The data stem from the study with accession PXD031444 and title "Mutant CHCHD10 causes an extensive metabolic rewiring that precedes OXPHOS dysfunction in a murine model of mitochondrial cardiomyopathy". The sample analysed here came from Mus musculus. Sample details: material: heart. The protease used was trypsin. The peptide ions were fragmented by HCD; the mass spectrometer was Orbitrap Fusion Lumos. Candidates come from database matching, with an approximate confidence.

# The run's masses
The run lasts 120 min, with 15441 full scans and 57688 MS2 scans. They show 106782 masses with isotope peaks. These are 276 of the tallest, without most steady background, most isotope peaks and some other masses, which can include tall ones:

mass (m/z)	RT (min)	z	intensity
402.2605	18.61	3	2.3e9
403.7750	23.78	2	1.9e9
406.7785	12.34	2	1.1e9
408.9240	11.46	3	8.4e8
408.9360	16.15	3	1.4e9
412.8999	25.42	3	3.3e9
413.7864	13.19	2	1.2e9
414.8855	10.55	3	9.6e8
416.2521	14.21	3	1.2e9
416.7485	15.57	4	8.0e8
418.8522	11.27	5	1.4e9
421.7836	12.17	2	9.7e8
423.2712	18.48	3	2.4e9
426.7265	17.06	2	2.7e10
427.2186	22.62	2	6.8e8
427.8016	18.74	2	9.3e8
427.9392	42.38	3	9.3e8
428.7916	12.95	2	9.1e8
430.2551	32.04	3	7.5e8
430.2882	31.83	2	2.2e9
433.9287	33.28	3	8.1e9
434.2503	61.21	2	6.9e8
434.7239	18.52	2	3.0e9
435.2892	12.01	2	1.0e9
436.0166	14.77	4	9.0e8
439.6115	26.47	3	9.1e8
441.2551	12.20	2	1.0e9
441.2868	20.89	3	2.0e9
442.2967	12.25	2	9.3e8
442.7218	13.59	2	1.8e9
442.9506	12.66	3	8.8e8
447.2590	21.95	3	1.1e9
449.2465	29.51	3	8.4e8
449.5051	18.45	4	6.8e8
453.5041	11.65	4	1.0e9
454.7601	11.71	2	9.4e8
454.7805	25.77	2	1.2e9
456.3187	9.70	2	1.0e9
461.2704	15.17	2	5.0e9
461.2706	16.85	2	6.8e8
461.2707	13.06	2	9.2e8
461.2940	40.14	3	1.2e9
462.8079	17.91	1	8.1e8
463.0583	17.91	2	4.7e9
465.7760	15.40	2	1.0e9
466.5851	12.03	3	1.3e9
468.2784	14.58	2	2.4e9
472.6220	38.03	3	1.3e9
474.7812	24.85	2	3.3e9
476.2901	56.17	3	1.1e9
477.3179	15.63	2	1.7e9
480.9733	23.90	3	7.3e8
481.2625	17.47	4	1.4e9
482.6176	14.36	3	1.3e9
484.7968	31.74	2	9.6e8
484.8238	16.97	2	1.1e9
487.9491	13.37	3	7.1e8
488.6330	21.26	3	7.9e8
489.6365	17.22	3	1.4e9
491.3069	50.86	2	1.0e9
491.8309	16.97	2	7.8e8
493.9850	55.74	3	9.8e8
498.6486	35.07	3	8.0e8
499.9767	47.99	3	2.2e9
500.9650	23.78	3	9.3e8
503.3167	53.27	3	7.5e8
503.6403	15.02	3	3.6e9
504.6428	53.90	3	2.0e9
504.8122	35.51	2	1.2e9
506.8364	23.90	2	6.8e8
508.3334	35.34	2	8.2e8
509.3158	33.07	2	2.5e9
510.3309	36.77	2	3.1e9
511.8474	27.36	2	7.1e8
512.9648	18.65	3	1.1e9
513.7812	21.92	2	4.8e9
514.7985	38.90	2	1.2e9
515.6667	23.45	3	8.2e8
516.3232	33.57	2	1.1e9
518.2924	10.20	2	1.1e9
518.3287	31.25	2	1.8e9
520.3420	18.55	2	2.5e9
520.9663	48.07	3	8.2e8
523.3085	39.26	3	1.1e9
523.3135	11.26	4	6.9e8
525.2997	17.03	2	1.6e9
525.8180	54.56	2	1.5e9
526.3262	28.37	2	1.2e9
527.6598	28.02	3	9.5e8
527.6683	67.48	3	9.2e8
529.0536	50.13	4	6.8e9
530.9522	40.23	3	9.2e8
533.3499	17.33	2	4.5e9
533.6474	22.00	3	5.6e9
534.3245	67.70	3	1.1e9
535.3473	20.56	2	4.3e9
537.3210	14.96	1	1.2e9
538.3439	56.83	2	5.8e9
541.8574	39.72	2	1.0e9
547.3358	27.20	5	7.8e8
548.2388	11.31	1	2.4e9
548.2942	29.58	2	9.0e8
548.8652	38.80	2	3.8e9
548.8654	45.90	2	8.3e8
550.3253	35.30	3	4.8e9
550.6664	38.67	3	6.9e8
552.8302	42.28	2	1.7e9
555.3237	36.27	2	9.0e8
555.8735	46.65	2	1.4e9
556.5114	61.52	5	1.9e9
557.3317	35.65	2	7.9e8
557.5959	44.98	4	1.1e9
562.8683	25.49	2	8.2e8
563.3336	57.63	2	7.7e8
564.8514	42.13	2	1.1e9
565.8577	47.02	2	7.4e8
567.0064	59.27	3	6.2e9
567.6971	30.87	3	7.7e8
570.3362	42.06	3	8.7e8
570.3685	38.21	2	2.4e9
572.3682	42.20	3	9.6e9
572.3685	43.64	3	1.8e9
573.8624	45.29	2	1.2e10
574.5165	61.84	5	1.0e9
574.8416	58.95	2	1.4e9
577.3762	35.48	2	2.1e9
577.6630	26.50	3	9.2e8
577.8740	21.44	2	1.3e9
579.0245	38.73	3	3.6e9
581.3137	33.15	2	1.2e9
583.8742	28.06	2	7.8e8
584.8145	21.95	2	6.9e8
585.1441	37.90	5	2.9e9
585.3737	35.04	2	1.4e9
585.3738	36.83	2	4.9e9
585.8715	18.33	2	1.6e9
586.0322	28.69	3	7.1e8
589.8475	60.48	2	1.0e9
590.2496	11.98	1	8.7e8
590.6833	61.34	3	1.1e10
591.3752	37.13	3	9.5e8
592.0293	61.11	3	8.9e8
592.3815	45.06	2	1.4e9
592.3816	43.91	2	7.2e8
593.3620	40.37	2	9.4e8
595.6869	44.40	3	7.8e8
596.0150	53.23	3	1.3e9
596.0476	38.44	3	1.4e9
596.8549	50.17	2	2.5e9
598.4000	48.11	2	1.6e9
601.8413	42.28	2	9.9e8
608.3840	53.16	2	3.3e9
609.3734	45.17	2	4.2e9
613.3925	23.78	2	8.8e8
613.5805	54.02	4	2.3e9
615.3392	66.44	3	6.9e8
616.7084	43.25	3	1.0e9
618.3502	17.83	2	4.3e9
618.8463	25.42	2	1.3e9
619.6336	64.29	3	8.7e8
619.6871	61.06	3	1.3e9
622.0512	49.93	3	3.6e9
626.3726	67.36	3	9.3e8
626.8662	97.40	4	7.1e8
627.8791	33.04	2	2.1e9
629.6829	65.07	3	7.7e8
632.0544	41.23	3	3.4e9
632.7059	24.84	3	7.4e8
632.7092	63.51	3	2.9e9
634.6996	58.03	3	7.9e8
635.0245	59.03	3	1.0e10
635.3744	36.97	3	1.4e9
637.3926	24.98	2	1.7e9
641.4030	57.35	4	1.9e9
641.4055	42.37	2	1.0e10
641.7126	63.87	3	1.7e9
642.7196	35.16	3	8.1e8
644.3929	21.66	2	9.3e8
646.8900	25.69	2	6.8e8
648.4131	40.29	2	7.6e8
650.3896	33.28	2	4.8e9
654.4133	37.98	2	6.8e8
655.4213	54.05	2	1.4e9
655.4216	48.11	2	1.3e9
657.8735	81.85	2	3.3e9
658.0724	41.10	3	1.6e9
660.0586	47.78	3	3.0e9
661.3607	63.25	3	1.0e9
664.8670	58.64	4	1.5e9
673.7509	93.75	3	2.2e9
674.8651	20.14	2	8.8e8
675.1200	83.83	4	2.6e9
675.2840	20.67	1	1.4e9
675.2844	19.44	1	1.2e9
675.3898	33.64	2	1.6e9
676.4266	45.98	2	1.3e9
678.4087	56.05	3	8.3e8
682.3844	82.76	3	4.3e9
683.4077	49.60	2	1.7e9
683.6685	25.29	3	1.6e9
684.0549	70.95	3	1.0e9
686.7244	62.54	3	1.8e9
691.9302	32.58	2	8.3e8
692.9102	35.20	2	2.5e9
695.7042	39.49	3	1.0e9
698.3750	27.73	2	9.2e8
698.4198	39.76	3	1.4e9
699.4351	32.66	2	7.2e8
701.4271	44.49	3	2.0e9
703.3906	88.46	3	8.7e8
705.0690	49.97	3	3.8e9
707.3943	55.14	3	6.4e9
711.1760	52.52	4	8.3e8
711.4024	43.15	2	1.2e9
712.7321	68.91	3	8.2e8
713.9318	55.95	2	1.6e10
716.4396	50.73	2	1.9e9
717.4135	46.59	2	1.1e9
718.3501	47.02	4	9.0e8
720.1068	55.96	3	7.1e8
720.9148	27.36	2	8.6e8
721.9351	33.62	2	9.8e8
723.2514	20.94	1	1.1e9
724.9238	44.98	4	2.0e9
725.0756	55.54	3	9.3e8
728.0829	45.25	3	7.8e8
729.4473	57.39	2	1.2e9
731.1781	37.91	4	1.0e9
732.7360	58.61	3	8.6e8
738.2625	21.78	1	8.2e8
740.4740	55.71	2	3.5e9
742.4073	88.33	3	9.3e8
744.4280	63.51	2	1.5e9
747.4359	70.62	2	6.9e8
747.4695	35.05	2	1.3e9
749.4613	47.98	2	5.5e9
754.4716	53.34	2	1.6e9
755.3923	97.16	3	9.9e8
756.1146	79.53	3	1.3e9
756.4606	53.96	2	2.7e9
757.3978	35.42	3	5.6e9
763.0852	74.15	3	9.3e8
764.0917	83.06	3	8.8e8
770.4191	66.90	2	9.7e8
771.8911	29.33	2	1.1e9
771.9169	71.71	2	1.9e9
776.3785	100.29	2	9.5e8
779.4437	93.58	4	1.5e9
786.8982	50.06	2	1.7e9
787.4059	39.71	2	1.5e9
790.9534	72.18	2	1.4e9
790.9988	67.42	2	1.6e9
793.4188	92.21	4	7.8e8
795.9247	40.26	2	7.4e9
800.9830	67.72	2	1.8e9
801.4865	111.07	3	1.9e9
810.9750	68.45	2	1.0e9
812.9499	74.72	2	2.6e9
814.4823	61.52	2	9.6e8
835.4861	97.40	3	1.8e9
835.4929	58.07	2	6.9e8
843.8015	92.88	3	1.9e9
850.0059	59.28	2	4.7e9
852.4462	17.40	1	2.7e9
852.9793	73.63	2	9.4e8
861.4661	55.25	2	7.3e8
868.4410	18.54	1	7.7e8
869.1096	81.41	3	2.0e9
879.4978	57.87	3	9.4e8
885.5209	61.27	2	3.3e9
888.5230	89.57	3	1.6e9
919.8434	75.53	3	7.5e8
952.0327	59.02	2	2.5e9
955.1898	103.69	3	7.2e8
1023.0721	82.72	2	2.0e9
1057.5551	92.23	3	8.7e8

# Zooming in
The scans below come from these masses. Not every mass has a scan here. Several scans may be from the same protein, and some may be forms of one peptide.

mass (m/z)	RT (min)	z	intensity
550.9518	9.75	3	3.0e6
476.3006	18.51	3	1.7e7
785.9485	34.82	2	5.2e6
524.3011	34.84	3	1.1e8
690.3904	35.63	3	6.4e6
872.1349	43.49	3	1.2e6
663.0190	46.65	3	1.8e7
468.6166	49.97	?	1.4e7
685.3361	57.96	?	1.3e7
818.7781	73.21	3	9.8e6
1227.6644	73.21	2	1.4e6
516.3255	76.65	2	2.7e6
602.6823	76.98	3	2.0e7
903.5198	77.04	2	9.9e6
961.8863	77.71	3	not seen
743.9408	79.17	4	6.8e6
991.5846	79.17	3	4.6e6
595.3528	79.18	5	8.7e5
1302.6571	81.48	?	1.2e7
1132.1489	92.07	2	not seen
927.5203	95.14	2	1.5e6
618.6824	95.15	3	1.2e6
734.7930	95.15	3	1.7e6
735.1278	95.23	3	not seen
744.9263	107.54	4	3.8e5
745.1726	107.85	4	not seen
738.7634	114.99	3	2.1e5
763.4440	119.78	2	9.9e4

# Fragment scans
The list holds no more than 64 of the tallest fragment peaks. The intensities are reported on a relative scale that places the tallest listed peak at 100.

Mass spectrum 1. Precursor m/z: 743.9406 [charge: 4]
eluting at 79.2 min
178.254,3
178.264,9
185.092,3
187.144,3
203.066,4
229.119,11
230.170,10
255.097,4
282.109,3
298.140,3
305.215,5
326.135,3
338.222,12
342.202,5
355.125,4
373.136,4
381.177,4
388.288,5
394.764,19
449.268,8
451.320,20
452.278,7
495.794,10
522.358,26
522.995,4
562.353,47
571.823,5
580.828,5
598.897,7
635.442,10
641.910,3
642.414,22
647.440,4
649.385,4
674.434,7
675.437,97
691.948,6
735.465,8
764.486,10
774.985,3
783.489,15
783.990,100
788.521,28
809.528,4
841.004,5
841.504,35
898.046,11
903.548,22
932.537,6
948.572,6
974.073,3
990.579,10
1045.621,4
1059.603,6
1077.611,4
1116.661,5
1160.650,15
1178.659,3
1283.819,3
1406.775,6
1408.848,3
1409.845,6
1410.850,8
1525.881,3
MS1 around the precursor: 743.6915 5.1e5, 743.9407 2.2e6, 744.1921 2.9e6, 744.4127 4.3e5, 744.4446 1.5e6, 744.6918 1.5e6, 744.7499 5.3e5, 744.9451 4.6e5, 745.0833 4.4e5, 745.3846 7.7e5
Explained peaks: 185.092 internal PS | 203.066 internal DS | 229.119 internal ID | 305.215 whole tag | 342.202 internal LID | 449.268 b2 | 451.320 y1 | 522.358 y2 | 522.995 y9+++ | 562.353 b3 | 598.897 y5++ | 635.442 y3 | 642.414 y6++ | 647.440 a4 | 649.385 internal SK[TMTpro]E | 675.437 b4 | 691.948 y7++ | 735.465 y8++ | 764.486 y4 | 774.985 y9-H2O++ | 783.990 y9++ | 788.521 b5 | 841.504 y10++ | 898.046 y11++ | 903.548 b6 | 932.537 internal PSVSK[TMTpro]E | 948.572 y12++ | 990.579 b7 | 1059.603 b8-H2O | 1077.611 b8 | 1160.650 b9-H2O | 1178.659 b9 | 1283.819 y6 | 1406.775 b11
Putative peptide: [TMTpro]-GSLLIDSSTIDPSVSK[TMTpro]ELAK[TMTpro] 99%
Protein: 3-hydroxyisobutyrate dehydrogenase, mitochondrial (Hibadh, Q99L13)

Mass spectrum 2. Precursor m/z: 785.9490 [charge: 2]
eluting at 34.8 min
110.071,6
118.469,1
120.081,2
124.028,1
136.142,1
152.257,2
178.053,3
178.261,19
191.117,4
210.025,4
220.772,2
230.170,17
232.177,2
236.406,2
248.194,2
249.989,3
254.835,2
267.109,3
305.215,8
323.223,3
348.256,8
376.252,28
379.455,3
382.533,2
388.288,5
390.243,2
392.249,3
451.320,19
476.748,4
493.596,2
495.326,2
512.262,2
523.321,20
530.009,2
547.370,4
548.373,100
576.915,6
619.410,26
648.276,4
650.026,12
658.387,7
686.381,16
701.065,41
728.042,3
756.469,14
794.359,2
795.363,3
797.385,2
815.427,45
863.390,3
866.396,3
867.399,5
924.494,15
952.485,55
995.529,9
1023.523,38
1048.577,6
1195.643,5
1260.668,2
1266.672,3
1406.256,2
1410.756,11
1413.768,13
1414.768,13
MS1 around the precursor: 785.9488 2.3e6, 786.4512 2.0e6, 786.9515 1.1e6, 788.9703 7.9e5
Explained peaks: 110.071 H immonium | 120.081 F immonium | 267.109 internal EH | 305.215 whole tag | 348.256 a1 | 376.252 b1 | 451.320 y1 | 476.748 b5++ | 495.326 a2 | 512.262 b6++ | 523.321 b2 | 548.373 y2 | 619.410 y3 | 658.387 a3 | 686.381 b3 | 756.469 y4 | 815.427 b4 | 924.494 a5 | 952.485 b5 | 995.529 a6 | 1023.523 b6 | 1048.577 y6 | 1195.643 y7
Putative peptide: [TMTpro]-AFYEHAPK[TMTpro] 99%
Protein: Complement C3 (C3, P01027)

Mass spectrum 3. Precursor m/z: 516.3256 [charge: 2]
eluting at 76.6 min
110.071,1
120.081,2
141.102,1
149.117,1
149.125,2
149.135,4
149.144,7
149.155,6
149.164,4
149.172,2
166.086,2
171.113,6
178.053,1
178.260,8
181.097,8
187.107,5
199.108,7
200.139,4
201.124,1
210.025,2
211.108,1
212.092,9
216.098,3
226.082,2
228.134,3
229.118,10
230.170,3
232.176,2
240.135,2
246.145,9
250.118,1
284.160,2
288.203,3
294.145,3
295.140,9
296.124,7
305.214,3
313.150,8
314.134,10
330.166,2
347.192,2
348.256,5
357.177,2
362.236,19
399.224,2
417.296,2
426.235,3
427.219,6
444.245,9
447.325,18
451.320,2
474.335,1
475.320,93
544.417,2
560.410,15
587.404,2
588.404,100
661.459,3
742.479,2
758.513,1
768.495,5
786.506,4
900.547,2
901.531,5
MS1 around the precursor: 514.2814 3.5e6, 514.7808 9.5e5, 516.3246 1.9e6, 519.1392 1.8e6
Explained peaks: 171.113 internal PT-CO | 181.097 internal PT-H2O | 199.108 internal PT | 216.098 internal TN | 228.134 y2-H2O | 229.118 y2-NH3 | 246.145 y2 | 295.140 internal PTN-H2O | 305.214 whole tag | 313.150 internal PTN | 330.166 y3-NH3 | 347.192 y3 | 362.236 b1 | 426.235 y4-H2O | 427.219 y4-NH3 | 444.245 y4 | 447.325 a2 | 475.320 b2 | 560.410 a3 | 588.404 b3 | 758.513 a5 | 768.495 b5-H2O | 786.506 b5 | 900.547 b6
Putative peptide: [TMTpro]-GIIPTNL 90%; [TMTpro]-GILPTNL 5%
These differ only by I and L, which have the same mass.
Protein: Wolframin (Wfs1, P56695)

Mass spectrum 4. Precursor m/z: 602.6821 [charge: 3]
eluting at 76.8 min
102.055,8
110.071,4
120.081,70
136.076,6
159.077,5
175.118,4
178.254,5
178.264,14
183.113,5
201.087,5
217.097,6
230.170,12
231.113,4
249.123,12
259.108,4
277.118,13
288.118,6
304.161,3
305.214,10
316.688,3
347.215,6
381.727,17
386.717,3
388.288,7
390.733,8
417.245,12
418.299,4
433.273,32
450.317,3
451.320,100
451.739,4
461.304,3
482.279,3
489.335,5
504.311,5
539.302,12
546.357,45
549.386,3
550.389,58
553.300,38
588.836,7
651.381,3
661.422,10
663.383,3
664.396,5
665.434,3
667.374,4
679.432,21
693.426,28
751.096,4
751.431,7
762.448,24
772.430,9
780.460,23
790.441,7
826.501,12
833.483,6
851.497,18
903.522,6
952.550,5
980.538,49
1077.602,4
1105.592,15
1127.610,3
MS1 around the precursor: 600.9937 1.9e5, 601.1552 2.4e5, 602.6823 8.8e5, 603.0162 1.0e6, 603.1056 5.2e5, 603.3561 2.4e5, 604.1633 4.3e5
Explained peaks: 102.055 E immonium | 120.081 F immonium | 159.077 internal SA | 201.087 internal AE | 249.123 internal EF-CO | 259.108 internal EF-H2O | 277.118 internal EF | 288.118 internal SAE | 305.214 whole tag | 433.273 b1 | 451.320 y1 | 546.357 b2 | 550.389 y2 | 661.422 y3-H2O | 665.434 a3 | 679.432 y3 | 693.426 b3 | 762.448 b4-H2O | 780.460 b4 | 826.501 y4 | 833.483 b5-H2O | 851.497 b5 | 903.522 prec++ | 980.538 b6 | 1127.610 b7
Putative peptide: [TMTpro]-QIFSAEFEVK[TMTpro] 99%
Protein: Complement C3 (C3, P01027)

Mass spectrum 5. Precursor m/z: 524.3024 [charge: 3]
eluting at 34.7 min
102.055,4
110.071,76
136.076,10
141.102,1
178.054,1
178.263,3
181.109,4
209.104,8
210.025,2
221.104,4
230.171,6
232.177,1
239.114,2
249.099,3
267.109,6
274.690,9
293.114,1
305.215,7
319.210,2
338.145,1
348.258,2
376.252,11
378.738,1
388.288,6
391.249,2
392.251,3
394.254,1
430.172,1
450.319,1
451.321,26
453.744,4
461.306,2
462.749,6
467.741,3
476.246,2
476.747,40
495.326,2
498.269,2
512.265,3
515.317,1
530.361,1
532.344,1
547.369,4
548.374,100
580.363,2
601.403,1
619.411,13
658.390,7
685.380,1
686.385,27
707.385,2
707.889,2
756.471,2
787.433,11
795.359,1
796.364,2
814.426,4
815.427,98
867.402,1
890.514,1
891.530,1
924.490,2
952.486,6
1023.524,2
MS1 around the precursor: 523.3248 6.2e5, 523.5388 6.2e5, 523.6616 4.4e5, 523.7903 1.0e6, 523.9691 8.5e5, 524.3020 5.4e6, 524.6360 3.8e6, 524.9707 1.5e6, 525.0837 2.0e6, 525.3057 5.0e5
Same neutral mass as scan 2, in a different charge state and at about the same time. Recurring here: that scan's b5, b5++, b6, b6++, y1, y2, y3 and y4.
Explained peaks: 102.055 E immonium | 110.071 H immonium | 136.076 Y immonium | 181.109 internal HA-CO | 209.104 internal HA | 239.114 internal EH-CO | 249.099 internal EH-H2O | 267.109 internal EH | 274.690 y2++ | 293.114 internal YE | 305.215 whole tag | 338.145 internal EHA | 348.258 a1 | 376.252 b1 | 378.738 y4++ | 430.172 internal YEH | 451.321 y1 | 467.741 b5-H2O++ | 476.747 b5++ | 495.326 a2 | 512.265 b6++ | 530.361 y2-H2O | 548.374 y2 | 601.403 y3-H2O | 619.411 y3 | 658.390 a3 | 686.385 b3 | 756.471 y4 | 787.433 a4 | 815.427 b4 | 924.490 a5 | 952.486 b5 | 1023.524 b6
Putative peptide: [TMTpro]-AFYEHAPK[TMTpro] 99%
Protein: Complement C3 (C3, P01027)

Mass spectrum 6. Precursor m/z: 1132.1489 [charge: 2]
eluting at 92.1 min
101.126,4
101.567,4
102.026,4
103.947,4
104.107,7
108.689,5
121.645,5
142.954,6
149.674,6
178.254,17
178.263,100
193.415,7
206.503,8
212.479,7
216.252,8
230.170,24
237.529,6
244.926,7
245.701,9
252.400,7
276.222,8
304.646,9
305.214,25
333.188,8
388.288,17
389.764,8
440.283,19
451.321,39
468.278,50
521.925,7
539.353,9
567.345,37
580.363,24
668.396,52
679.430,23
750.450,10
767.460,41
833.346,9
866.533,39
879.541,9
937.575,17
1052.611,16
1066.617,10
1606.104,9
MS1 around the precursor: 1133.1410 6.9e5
Explained peaks: 305.214 whole tag | 440.283 a1 | 451.321 y1 | 468.278 b1 | 539.353 a2 | 567.345 b2 | 580.363 y2 | 668.396 b3 | 679.430 y3 | 767.460 b4 | 866.533 b5 | 879.541 y5 | 937.575 b6
Putative peptide: [TMTpro]-YVTVVANFGETVVEK[TMTpro] 99%
Protein: Complement C3 (C3, P01027)

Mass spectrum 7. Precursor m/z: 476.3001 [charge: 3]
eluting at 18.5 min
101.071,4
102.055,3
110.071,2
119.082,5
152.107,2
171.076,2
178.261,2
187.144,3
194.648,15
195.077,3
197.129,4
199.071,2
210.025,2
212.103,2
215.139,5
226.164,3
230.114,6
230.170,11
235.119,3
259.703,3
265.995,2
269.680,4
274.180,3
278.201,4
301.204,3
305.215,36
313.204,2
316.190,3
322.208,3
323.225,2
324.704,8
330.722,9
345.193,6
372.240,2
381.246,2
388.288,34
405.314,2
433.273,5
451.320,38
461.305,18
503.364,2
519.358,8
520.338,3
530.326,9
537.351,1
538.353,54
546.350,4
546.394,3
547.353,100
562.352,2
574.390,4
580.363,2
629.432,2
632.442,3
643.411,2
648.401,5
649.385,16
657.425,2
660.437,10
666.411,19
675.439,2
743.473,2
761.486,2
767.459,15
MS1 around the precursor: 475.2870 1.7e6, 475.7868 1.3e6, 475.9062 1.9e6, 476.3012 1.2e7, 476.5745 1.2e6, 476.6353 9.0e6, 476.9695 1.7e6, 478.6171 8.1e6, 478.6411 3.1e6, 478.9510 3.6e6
Explained peaks: 101.071 Q immonium | 187.144 internal LT-CO | 197.129 internal LT-H2O | 212.103 internal TQ-H2O | 215.139 internal LT | 226.164 y1++ | 230.114 internal TQ | 269.680 y2++ | 274.180 b2++ | 305.215 whole tag | 322.208 b3-NH3++ | 324.704 y3-H2O++ | 330.722 b3++ | 372.240 b4-H2O++ | 381.246 b4++ | 451.320 y1 | 519.358 a2 | 520.338 y2-H2O | 530.326 b2-NH3 | 538.353 y2 | 546.394 internal K[TMTpro]L | 547.353 b2 | 632.442 a3 | 643.411 b3-NH3 | 648.401 y3-H2O | 649.385 y3-NH3 | 660.437 b3 | 666.411 y3 | 743.473 b4-H2O | 761.486 b4 | 767.459 y4
Putative peptide: NK[TMTpro]LTQSK[TMTpro] 95%
Protein: Complement C3 (C3, P01027)

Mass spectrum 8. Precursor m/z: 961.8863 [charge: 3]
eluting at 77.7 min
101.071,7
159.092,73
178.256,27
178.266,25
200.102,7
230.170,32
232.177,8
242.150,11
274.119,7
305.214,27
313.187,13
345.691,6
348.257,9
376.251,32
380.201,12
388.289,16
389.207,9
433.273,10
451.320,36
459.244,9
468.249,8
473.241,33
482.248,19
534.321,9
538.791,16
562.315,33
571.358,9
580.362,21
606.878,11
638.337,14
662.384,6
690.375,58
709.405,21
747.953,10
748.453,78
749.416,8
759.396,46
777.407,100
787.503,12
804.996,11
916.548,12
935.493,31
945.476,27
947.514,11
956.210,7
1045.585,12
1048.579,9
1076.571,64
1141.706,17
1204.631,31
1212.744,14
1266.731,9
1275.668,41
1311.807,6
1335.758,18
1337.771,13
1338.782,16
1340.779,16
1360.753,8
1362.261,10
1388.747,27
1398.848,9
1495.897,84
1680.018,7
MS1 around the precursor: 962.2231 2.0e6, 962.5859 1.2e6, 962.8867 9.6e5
Explained peaks: 101.071 Q immonium | 159.092 W immonium | 200.102 internal QA | 242.150 internal IQ | 274.119 internal SW | 305.214 whole tag | 313.187 internal IQA | 348.257 a1 | 376.251 b1 | 433.273 b2 | 451.320 y1 | 534.321 a3 | 562.315 b3 | 571.358 y4++ | 580.362 y2 | 606.878 y5++ | 662.384 a4 | 690.375 b4 | 709.405 y3 | 748.453 y8++ | 749.416 a5 | 759.396 b5-H2O | 777.407 b5 | 787.503 internal PSVAK[TMTpro] | 804.996 y9++ | 916.548 internal PSVAK[TMTpro]E | 945.476 b6-H2O | 956.210 prec-NH3+++ | 1048.579 a7 | 1076.571 b7 | 1141.706 y4 | 1204.631 b8 | 1212.744 y5 | 1275.668 b9 | 1311.807 y6 | 1360.753 a10 | 1388.747 b10 | 1398.848 y7 | 1495.897 y8 | 1680.018 y10
Putative peptide: [TMTpro]-AGEQSWIQALPSVAK[TMTpro]EEK[TMTpro] 99%
Protein: D-glutamate cyclase, mitochondrial (Dglucy, Q8BH86)

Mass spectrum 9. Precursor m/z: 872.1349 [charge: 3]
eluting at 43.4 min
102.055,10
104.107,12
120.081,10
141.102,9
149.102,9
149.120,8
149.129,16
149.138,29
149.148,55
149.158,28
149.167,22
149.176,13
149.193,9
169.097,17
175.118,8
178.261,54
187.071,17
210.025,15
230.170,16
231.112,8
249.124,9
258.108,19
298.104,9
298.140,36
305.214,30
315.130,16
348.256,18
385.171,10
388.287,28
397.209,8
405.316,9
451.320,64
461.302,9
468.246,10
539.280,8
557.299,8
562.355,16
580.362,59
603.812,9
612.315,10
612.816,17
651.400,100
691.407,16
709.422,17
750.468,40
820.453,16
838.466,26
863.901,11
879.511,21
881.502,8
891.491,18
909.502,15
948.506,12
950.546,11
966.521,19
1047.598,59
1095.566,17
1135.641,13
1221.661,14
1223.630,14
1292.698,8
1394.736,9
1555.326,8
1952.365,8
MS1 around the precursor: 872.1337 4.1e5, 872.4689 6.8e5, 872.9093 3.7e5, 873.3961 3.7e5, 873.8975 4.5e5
Explained peaks: 102.055 a1 | 120.081 F immonium | 141.102 internal PA-CO | 169.097 internal PA | 187.071 internal GE | 249.124 a2 | 258.108 internal EQ | 298.140 internal PAE | 305.214 whole tag | 315.130 internal GEQ | 385.171 internal SPAE | 397.209 internal PAEV | 451.320 y1 | 468.246 internal PAEVA | 539.280 b7-H2O++ | 562.355 y2-H2O | 580.362 y2 | 612.315 b8++ | 651.400 y3 | 691.407 b3-H2O | 709.422 b3 | 750.468 y4 | 820.453 b4-H2O | 838.466 b4 | 879.511 y5 | 881.502 a5 | 891.491 b5-H2O | 909.502 b5 | 948.506 b6-H2O | 950.546 y6 | 966.521 b6 | 1047.598 y7 | 1095.566 b7 | 1221.661 y9 | 1223.630 b8 | 1292.698 y10
Putative peptide: EFK[TMTpro]EAGEQVASSPAEVAEK[TMTpro] 99%
Protein: 3-hydroxyisobutyrate dehydrogenase, mitochondrial (Hibadh, Q99L13)

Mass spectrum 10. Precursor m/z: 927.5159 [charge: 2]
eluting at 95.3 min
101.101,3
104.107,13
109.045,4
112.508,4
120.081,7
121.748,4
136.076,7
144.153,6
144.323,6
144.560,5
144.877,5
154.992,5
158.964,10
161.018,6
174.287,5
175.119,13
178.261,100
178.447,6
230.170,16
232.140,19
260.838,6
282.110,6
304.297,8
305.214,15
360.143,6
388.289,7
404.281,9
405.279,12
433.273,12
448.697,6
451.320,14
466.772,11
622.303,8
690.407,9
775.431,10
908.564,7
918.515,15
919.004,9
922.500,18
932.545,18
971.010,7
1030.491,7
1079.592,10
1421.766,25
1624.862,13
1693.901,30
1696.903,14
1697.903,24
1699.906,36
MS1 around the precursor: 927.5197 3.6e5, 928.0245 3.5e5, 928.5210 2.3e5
Explained peaks: 120.081 F immonium | 175.119 y1 | 232.140 y2 | 305.214 whole tag | 405.279 a1 | 433.273 b1 | 690.407 b4 | 775.431 y7 | 918.515 prec-H2O++ | 919.004 prec-NH3++ | 922.500 y8 | 932.545 b6 | 1421.766 y13
Putative peptide: [TMTpro]-QGSLIEFSTILEGR 90%
Protein: Wolframin (Wfs1, P56695)

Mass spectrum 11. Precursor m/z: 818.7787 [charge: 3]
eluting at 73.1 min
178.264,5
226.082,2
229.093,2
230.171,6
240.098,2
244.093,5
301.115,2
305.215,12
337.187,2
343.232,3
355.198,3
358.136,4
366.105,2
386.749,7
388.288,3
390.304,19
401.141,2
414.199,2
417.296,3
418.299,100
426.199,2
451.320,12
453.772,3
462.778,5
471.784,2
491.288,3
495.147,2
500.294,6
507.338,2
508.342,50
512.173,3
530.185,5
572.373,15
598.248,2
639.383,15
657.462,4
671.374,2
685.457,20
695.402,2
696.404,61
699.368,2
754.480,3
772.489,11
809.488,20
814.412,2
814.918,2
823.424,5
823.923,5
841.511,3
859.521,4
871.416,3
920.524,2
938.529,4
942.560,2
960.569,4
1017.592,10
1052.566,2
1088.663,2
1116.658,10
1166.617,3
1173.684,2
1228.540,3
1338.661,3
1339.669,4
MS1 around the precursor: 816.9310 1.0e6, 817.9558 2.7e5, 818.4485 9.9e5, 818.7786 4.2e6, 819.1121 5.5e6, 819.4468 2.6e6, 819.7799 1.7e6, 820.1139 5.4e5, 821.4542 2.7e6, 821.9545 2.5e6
Explained peaks: 226.082 internal NE-H2O | 229.093 internal GGN | 244.093 internal NE | 301.115 internal GNE | 305.215 whole tag | 355.198 internal PGIS | 358.136 internal GGNE | 390.304 a1 | 414.199 internal GNEL | 418.299 b1 | 451.320 y1 | 508.342 y2 | 572.373 b3 | 639.383 y3 | 657.462 a4 | 685.457 b4 | 696.404 y4 | 754.480 b5-H2O | 772.489 b5 | 809.488 y5 | 841.511 b6-H2O | 859.521 b6 | 920.524 y6-H2O | 938.529 y6 | 942.560 b7-H2O | 960.569 b7 | 1017.592 b8 | 1052.566 y7 | 1088.663 a9 | 1116.658 b9 | 1166.617 y9 | 1173.684 b10 | 1338.661 y11 | 1339.669 y11 M+1
Putative peptide: [TMTpro]-IPGISSTGVGDGGNELGMGK[TMTpro] 99%
Protein: D-glutamate cyclase, mitochondrial (Dglucy, Q8BH86)

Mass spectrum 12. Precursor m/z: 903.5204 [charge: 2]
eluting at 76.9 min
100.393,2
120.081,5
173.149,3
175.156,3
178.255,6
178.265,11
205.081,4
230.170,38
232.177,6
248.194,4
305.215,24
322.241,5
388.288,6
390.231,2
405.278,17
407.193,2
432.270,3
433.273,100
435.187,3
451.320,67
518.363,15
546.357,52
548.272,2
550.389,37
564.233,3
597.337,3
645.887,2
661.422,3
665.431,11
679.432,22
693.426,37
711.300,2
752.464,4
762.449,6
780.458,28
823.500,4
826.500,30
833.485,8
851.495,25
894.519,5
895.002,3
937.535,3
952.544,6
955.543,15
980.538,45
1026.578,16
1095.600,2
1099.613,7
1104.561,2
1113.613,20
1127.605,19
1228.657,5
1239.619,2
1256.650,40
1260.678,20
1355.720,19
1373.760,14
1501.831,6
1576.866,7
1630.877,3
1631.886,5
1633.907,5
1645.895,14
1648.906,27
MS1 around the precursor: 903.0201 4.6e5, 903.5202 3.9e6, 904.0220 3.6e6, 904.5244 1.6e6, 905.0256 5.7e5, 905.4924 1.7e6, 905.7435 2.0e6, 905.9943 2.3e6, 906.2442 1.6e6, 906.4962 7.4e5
Same neutral mass as scan 4, at another charge and at about the same time. Recurring here: scan 4's b4, b5, b6, b7, y1, y2, y3 and y4.
Explained peaks: 120.081 F immonium | 305.215 whole tag | 405.278 a1 | 433.273 b1 | 435.187 internal FSAE | 451.320 y1 | 518.363 a2 | 546.357 b2 | 550.389 y2 | 661.422 y3-H2O | 665.431 a3 | 679.432 y3 | 693.426 b3 | 752.464 a4 | 762.449 b4-H2O | 780.458 b4 | 823.500 a5 | 826.500 y4 | 833.485 b5-H2O | 851.495 b5 | 894.519 prec-H2O++ | 895.002 prec-NH3++ | 937.535 y5-H2O | 952.544 a6 | 955.543 y5 | 980.538 b6 | 1026.578 y6 | 1095.600 y7-H2O | 1099.613 a7 | 1113.613 y7 | 1127.605 b7 | 1228.657 a8 | 1239.619 b8-NH3 | 1256.650 b8 | 1260.678 y8 | 1355.720 b9 | 1373.760 y9
Putative peptide: [TMTpro]-QIFSAEFEVK[TMTpro] 99%
Protein: Complement C3 (C3, P01027)

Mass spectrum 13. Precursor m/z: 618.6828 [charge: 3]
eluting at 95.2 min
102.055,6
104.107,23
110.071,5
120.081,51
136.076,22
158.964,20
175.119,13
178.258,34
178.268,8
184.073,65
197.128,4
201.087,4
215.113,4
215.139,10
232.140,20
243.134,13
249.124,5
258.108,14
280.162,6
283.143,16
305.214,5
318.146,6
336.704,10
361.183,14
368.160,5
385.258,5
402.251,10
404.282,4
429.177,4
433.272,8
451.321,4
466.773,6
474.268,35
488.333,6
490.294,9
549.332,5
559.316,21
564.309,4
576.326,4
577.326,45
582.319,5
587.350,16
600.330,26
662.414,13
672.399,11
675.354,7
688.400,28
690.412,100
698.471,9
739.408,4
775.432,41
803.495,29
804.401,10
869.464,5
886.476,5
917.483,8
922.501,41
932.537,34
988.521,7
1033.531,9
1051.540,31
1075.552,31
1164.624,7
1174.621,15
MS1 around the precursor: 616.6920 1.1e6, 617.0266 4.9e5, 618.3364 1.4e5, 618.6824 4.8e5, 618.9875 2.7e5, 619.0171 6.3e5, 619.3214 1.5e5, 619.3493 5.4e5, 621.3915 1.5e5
Same neutral mass as scan 10, at another charge and at about the same time. The peaks in common include that scan's b1, b4, b6, y1, y2, y7 and y8.
Explained peaks: 102.055 E immonium | 120.081 F immonium | 175.119 y1 | 197.128 internal TI-H2O | 215.113 y2-NH3 | 215.139 internal TI | 232.140 y2 | 243.134 internal IE | 305.214 whole tag | 361.183 y3 | 433.272 b1 | 474.268 y4 | 490.294 b2 | 549.332 a3 | 559.316 b3-H2O | 577.326 b3 | 587.350 y5 | 662.414 a4 | 672.399 b4-H2O | 688.400 y6 | 690.412 b4 | 775.432 y7 | 803.495 b5 | 922.501 y8 | 932.537 b6 | 1033.531 y9-H2O | 1051.540 y9 | 1164.624 y10
Putative peptide: [TMTpro]-QGSLIEFSTILEGR 99%
Protein: Wolframin (Wfs1, P56695)

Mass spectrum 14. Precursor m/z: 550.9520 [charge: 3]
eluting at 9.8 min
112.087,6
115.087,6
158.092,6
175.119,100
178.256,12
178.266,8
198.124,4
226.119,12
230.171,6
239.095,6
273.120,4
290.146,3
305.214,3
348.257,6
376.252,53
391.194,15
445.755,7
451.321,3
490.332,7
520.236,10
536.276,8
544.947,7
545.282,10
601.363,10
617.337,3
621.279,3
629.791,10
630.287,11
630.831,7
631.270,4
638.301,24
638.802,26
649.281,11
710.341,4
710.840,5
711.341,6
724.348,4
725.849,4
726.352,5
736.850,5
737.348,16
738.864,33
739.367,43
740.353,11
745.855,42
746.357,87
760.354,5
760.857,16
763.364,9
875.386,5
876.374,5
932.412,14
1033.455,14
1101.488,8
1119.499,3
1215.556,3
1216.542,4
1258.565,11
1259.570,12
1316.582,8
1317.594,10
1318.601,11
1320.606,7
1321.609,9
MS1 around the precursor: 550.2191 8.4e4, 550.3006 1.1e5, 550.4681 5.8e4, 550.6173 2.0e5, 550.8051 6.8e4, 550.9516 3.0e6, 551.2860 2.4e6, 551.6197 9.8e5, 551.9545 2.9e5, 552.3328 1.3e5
Explained peaks: 112.087 R-NH3 immonium | 158.092 y1-NH3 | 175.119 y1 | 198.124 internal PQ-CO | 226.119 internal PQ | 273.120 y2-NH3 | 290.146 y2 | 305.214 whole tag | 348.257 a1 | 376.252 b1 | 391.194 y3 | 520.236 y4 | 544.947 prec-H2O+++ | 545.282 prec-H2O+++ M+1 | 601.363 b3 | 629.791 y11-NH3++ | 630.287 y11-NH3++ M+1 | 630.831 b9++ | 631.270 y5-H2O | 638.301 y11++ | 638.802 y11++ M+1 | 649.281 y5 | 738.864 b11++ | 739.367 b11++ M+1 | 875.386 y7-NH3 | 932.412 y8-NH3 | 1033.455 y9-NH3 | 1258.565 y11-NH3 | 1259.570 y11-NH3 M+1
Putative peptide: [TMTpro]-APQTGSREETDR 99%
Protein: Wolframin (Wfs1, P56695)

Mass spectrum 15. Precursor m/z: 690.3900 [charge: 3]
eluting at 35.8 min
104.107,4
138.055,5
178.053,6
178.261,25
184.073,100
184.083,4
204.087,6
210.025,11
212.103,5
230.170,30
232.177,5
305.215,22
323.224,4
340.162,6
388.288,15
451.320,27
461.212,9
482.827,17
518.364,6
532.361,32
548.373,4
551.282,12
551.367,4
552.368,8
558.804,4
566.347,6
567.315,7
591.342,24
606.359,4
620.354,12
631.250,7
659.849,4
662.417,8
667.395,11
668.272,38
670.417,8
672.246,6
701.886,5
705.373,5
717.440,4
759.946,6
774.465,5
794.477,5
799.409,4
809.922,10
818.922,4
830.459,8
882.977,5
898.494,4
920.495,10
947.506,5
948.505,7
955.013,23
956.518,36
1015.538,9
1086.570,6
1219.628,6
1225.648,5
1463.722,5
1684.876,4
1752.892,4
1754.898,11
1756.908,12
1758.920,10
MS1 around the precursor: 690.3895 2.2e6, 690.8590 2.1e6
Explained peaks: 305.215 whole tag | 451.320 y1 | 551.282 b2 | 566.347 y2 | 620.354 b6++ | 667.395 y3 | 701.886 b7++ | 759.946 y8++ | 809.922 b9++ | 830.459 y4 | 1015.538 y6 | 1086.570 y7
Putative peptide: [TMTpro]-MDK[TMTpro]AGQYTDK[TMTpro] 99%
Protein: Complement C3 (C3, P01027)

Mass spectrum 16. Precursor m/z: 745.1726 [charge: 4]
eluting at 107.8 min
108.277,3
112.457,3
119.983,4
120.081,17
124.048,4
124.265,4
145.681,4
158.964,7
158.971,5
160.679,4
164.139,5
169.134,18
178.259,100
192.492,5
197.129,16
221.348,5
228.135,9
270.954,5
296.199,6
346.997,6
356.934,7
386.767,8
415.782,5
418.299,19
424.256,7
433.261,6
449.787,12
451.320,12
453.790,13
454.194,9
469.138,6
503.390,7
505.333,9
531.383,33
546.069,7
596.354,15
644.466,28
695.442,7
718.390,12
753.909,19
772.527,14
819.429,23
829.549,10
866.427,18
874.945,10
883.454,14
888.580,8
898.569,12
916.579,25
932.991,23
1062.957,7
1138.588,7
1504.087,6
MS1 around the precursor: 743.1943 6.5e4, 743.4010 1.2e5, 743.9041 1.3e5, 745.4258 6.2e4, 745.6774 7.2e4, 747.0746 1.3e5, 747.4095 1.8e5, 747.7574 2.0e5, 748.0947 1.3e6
Explained peaks: 169.134 internal PV-CO | 197.129 internal PV | 228.135 internal VQ | 296.199 internal PVV | 418.299 b1 | 424.256 internal PVVQ | 451.320 y1 | 453.790 y5++ | 503.390 a2 | 531.383 b2 | 596.354 y8++ | 644.466 b3 | 718.390 y10++ | 753.909 y11++ | 772.527 b4 | 819.429 y12++ | 829.549 b5 | 874.945 y13-NH3++ | 883.454 y13++ | 888.580 a6 | 898.569 b6-H2O | 916.579 b6 | 932.991 y14++
Putative peptide: [TMTpro]-IILQGSPVVQMAEDAVDGERLK[TMTpro] with an M+1 precursor 99%
Protein: Complement C3 (C3, P01027)

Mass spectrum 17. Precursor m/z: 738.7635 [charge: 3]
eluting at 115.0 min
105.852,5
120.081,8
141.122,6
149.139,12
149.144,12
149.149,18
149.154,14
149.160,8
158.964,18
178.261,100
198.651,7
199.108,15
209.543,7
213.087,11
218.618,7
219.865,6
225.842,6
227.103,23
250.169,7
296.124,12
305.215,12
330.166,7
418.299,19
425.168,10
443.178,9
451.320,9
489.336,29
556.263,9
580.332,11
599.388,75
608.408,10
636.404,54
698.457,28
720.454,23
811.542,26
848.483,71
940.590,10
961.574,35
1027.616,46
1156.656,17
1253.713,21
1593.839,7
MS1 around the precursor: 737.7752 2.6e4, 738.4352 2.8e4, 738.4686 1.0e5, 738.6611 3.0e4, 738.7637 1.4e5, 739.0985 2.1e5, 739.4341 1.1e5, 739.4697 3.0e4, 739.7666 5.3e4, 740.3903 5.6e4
Explained peaks: 120.081 F immonium | 199.108 internal PE-CO | 213.087 internal PD | 227.103 internal PE | 305.215 whole tag | 330.166 internal SEL | 418.299 b1 | 443.178 internal PESE | 489.336 b2 | 556.263 internal PESEL | 599.388 y5 | 608.408 a3 | 636.404 b3 | 698.457 y6 | 811.542 y7 | 848.483 b5 | 940.590 y8 | 961.574 b6 | 1027.616 y9 | 1156.656 y10 | 1253.713 y11
Putative peptide: [TMTpro]-LAFPDLPESELVPLITR 99%
Protein: Arf-GAP with dual PH domain-containing protein 2 (Adap2, Q8R2V5)

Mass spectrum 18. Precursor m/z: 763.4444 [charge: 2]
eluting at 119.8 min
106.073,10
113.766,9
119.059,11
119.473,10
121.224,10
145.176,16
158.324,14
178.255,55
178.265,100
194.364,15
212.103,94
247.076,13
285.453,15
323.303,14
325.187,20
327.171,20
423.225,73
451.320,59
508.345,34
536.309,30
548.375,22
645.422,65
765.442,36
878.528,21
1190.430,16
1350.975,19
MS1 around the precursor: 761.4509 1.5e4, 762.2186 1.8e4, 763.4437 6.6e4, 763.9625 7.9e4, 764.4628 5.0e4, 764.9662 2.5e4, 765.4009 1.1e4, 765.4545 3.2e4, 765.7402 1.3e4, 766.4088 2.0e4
Explained peaks: nothing assigned
Putative peptide: none found

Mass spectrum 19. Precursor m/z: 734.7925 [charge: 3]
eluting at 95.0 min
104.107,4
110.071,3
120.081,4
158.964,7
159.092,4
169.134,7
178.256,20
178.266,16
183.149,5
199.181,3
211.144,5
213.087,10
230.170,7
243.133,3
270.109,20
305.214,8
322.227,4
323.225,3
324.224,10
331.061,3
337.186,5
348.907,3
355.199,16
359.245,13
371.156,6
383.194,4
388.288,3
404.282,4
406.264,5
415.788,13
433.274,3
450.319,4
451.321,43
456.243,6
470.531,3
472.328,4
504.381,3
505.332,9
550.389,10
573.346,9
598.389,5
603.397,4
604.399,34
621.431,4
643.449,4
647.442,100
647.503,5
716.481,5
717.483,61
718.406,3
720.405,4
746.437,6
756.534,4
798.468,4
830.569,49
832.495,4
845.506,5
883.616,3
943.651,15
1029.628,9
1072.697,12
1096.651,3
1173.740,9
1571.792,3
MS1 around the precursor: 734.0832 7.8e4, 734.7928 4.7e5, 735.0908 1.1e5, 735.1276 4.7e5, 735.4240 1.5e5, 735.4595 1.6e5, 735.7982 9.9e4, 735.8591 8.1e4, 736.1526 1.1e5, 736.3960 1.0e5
Explained peaks: 183.149 internal IP-CO | 211.144 internal IP | 213.087 internal PD | 243.133 internal IE | 270.109 internal PDG | 305.214 whole tag | 324.224 y3++ | 371.156 internal TPDG | 383.194 internal PDGI | 406.264 b1 | 451.321 y1 | 505.332 b2 | 550.389 y2 | 604.399 b3 | 647.442 y3 | 717.483 b4 | 830.569 b5 | 943.651 b6 | 1029.628 y7 | 1072.697 b7 | 1173.740 b8
Putative peptide: [TMTpro]-TVVILIETPDGIPVK[TMTpro] 99%
Protein: Complement C3 (C3, P01027)

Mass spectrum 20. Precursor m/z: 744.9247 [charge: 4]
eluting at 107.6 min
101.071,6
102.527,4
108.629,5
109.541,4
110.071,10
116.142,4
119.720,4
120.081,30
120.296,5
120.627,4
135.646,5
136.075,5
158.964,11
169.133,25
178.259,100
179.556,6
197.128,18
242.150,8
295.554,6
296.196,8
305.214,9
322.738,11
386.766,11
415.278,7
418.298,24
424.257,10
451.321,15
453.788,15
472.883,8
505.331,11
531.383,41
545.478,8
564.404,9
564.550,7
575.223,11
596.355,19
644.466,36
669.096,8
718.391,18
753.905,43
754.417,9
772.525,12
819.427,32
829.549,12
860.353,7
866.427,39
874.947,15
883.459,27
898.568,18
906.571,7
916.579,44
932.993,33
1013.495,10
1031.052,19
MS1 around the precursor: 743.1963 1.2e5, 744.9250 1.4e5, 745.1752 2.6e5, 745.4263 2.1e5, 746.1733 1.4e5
Explained peaks: 101.071 Q immonium | 169.133 internal PV-CO | 197.128 internal PV | 242.150 internal LQ | 296.196 internal PVV | 305.214 whole tag | 418.298 b1 | 424.257 internal PVVQ | 451.321 y1 | 453.788 y5++ | 531.383 b2 | 564.404 y2 | 596.355 y8++ | 644.466 b3 | 718.391 y10++ | 753.905 y11++ | 772.525 b4 | 819.427 y12++ | 829.549 b5 | 874.947 y13-NH3++ | 883.459 y13++ | 898.568 b6-H2O | 906.571 y5 | 916.579 b6 | 932.993 y14++ | 1031.052 y16++
Putative peptide: [TMTpro]-IILQGSPVVQMAEDAVDGERLK[TMTpro] 99%
Protein: Complement C3 (C3, P01027)

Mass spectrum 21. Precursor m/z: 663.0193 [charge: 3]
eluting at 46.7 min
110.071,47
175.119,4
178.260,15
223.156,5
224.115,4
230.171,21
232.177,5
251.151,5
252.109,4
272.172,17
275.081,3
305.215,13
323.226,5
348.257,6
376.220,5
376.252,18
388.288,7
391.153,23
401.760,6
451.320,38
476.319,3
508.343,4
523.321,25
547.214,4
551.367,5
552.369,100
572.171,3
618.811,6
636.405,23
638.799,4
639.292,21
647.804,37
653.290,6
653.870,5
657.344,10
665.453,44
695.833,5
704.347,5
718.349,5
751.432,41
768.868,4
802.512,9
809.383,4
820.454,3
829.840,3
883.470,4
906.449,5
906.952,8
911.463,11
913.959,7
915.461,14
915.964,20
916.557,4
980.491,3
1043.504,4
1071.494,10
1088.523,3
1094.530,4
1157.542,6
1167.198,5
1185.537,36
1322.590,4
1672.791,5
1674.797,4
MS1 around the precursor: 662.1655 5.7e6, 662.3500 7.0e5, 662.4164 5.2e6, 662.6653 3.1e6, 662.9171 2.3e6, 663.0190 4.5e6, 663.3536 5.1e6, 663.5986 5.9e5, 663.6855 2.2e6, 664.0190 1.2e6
Explained peaks: 110.071 H immonium | 223.156 internal HI-CO | 224.115 internal NH-CO | 251.151 internal HI | 252.109 internal NH | 275.081 internal C[Carbamidomethyl]N | 305.215 whole tag | 348.257 a1 | 376.252 b1 | 401.760 y4++ | 451.320 y1 | 523.321 b2 | 552.369 y2 | 572.171 internal C[Carbamidomethyl]C[Carbamidomethyl]NH | 618.811 y7++ | 636.405 b3 | 653.290 b8-NH3++ | 657.344 prec-NH3+++ | 665.453 y3 | 718.349 b9++ | 751.432 b4 | 768.868 b10++ | 802.512 y4 | 883.470 a5 | 911.463 b5 | 916.557 y5 | 1043.504 a6 | 1071.494 b6 | 1157.542 a7 | 1185.537 b7 | 1322.590 b8
Putative peptide: [TMTpro]-AFIDC[Carbamidomethyl]C[Carbamidomethyl]NHITK[TMTpro] 99%
Protein: Complement C3 (C3, P01027)

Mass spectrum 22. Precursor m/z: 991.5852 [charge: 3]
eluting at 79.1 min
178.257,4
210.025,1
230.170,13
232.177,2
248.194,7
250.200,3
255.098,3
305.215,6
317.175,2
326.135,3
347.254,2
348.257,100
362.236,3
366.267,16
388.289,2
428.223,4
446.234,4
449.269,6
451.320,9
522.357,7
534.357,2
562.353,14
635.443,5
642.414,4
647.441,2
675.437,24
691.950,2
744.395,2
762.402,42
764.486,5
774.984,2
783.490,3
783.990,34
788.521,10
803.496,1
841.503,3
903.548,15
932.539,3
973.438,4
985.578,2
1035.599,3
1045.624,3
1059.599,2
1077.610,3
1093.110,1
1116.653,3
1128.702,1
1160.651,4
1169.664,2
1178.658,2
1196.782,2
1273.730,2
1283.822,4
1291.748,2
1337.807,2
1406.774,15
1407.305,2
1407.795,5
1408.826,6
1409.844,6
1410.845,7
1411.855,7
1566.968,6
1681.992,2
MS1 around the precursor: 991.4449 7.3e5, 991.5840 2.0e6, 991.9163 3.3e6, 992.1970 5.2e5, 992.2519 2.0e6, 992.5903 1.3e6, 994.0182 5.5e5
The same neutral mass as scan 1, in a different charge state and at about the same time. Shared peaks include that scan's y2, y3, y4, y6, y6++, y7++, y9++ and y10++.
Explained peaks: 305.215 whole tag | 362.236 b1 | 449.269 b2 | 451.320 y1 | 522.357 y2 | 534.357 a3 | 562.353 b3 | 635.443 y3 | 642.414 y6++ | 647.441 a4 | 675.437 b4 | 691.950 y7++ | 764.486 y4 | 774.984 y9-H2O++ | 783.990 y9++ | 788.521 b5 | 803.496 internal PSVSK[TMTpro] | 841.503 y10++ | 903.548 b6 | 932.539 internal PSVSK[TMTpro]E | 985.578 prec-H2O+++ | 1035.599 y14++ | 1059.599 b8-H2O | 1077.610 b8 | 1093.110 y15++ | 1160.651 b9-H2O | 1169.664 b17++ | 1178.658 b9 | 1196.782 y5 | 1273.730 b10-H2O | 1283.822 y6 | 1291.748 b10 | 1406.774 b11 | 1566.968 y9 | 1681.992 y10
Putative peptide: [TMTpro]-GSLLIDSSTIDPSVSK[TMTpro]ELAK[TMTpro] 99%
Protein: 3-hydroxyisobutyrate dehydrogenase, mitochondrial (Hibadh, Q99L13)

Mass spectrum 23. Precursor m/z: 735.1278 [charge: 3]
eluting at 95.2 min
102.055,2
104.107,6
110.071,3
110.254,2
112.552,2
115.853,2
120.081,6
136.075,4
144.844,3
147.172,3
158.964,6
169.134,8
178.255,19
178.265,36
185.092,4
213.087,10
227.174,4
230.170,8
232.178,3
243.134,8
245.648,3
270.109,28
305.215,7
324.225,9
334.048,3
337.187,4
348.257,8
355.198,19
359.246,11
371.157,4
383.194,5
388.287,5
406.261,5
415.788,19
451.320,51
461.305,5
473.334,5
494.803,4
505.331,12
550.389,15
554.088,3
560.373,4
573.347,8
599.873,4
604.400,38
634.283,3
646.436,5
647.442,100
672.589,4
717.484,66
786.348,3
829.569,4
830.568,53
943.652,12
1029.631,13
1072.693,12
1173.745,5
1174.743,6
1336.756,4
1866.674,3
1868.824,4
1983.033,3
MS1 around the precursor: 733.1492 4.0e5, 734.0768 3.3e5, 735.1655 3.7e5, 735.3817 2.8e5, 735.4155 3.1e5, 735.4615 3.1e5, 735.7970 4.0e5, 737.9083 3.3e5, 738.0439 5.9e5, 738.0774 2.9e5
Explained peaks: 102.055 E immonium | 185.092 internal PD-CO | 213.087 internal PD | 227.174 internal IL | 243.134 internal IE | 270.109 internal PDG | 305.215 whole tag | 324.225 y3++ | 371.157 internal TPDG | 383.194 internal PDGI | 406.261 b1 | 451.320 y1 | 505.331 b2 | 550.389 y2 | 604.400 b3 | 647.442 y3 | 717.484 b4 | 830.568 b5 | 943.652 b6 | 1029.631 y7 | 1072.693 b7 | 1173.745 b8 | 1174.743 b8 M+1
Putative peptide: [TMTpro]-TVVILIETPDGIPVK[TMTpro] with an M+1 precursor 99%
Protein: Complement C3 (C3, P01027)

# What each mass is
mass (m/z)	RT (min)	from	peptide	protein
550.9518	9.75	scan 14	[TMTpro]-APQTGSREETDR	Wfs1
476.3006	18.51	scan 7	NK[TMTpro]LTQSK[TMTpro]	C3
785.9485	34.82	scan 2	[TMTpro]-AFYEHAPK[TMTpro]	C3
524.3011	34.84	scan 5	[TMTpro]-AFYEHAPK[TMTpro]	C3
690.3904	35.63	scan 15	[TMTpro]-MDK[TMTpro]AGQYTDK[TMTpro]	C3
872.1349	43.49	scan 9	EFK[TMTpro]EAGEQVASSPAEVAEK[TMTpro]	Hibadh
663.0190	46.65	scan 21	[TMTpro]-AFIDC[Carbamidomethyl]C[Carbamidomethyl]NHITK[TMTpro]	C3
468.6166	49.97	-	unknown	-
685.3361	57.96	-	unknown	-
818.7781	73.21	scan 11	[TMTpro]-IPGISSTGVGDGGNELGMGK[TMTpro]	Dglucy
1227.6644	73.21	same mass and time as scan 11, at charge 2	[TMTpro]-IPGISSTGVGDGGNELGMGK[TMTpro]	Dglucy
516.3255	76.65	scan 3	[TMTpro]-GIIPTNL	Wfs1
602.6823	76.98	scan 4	[TMTpro]-QIFSAEFEVK[TMTpro]	C3
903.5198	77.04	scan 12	[TMTpro]-QIFSAEFEVK[TMTpro]	C3
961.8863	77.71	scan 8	[TMTpro]-AGEQSWIQALPSVAK[TMTpro]EEK[TMTpro]	Dglucy
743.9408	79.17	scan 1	[TMTpro]-GSLLIDSSTIDPSVSK[TMTpro]ELAK[TMTpro]	Hibadh
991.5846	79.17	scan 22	[TMTpro]-GSLLIDSSTIDPSVSK[TMTpro]ELAK[TMTpro]	Hibadh
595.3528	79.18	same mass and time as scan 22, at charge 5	[TMTpro]-GSLLIDSSTIDPSVSK[TMTpro]ELAK[TMTpro]	Hibadh
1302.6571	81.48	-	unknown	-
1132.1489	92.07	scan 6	[TMTpro]-YVTVVANFGETVVEK[TMTpro]	C3
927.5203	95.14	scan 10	[TMTpro]-QGSLIEFSTILEGR	Wfs1
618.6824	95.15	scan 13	[TMTpro]-QGSLIEFSTILEGR	Wfs1
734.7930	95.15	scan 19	[TMTpro]-TVVILIETPDGIPVK[TMTpro]	C3
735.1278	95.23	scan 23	[TMTpro]-TVVILIETPDGIPVK[TMTpro] with an M+1 precursor	C3
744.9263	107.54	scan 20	[TMTpro]-IILQGSPVVQMAEDAVDGERLK[TMTpro]	C3
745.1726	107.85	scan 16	[TMTpro]-IILQGSPVVQMAEDAVDGERLK[TMTpro] with an M+1 precursor	C3
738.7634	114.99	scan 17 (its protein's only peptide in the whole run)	[TMTpro]-LAFPDLPESELVPLITR	Adap2 (rests on one peptide)
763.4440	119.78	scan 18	unknown	-

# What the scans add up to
- Scans 1, 9 and 22: 2 peptides of 3-hydroxyisobutyrate dehydrogenase, mitochondrial (Hibadh, Q99L13). These scans cover residues 76-94 and 125-144 of its 335 residues.
- Scans 2, 4, 5, 6, 7, 12, 15, 16, 19, 20, 21 and 23: 8 peptides of Complement C3 (C3, P01027). These scans cover residues 106-120, 163-177, 209-226, 608-614, 679-688, 723-733 and 980-1001 of its 1663 residues.
- Scans 3, 10, 13 and 14: 3 peptides of Wolframin (Wfs1, P56695). These scans cover residues 66-77, 258-264 and 819-832 of its 890 residues.
- Scans 8 and 11: 2 peptides of D-glutamate cyclase, mitochondrial (Dglucy, Q8BH86). These scans cover residues 471-490 and 554-571 of its 617 residues.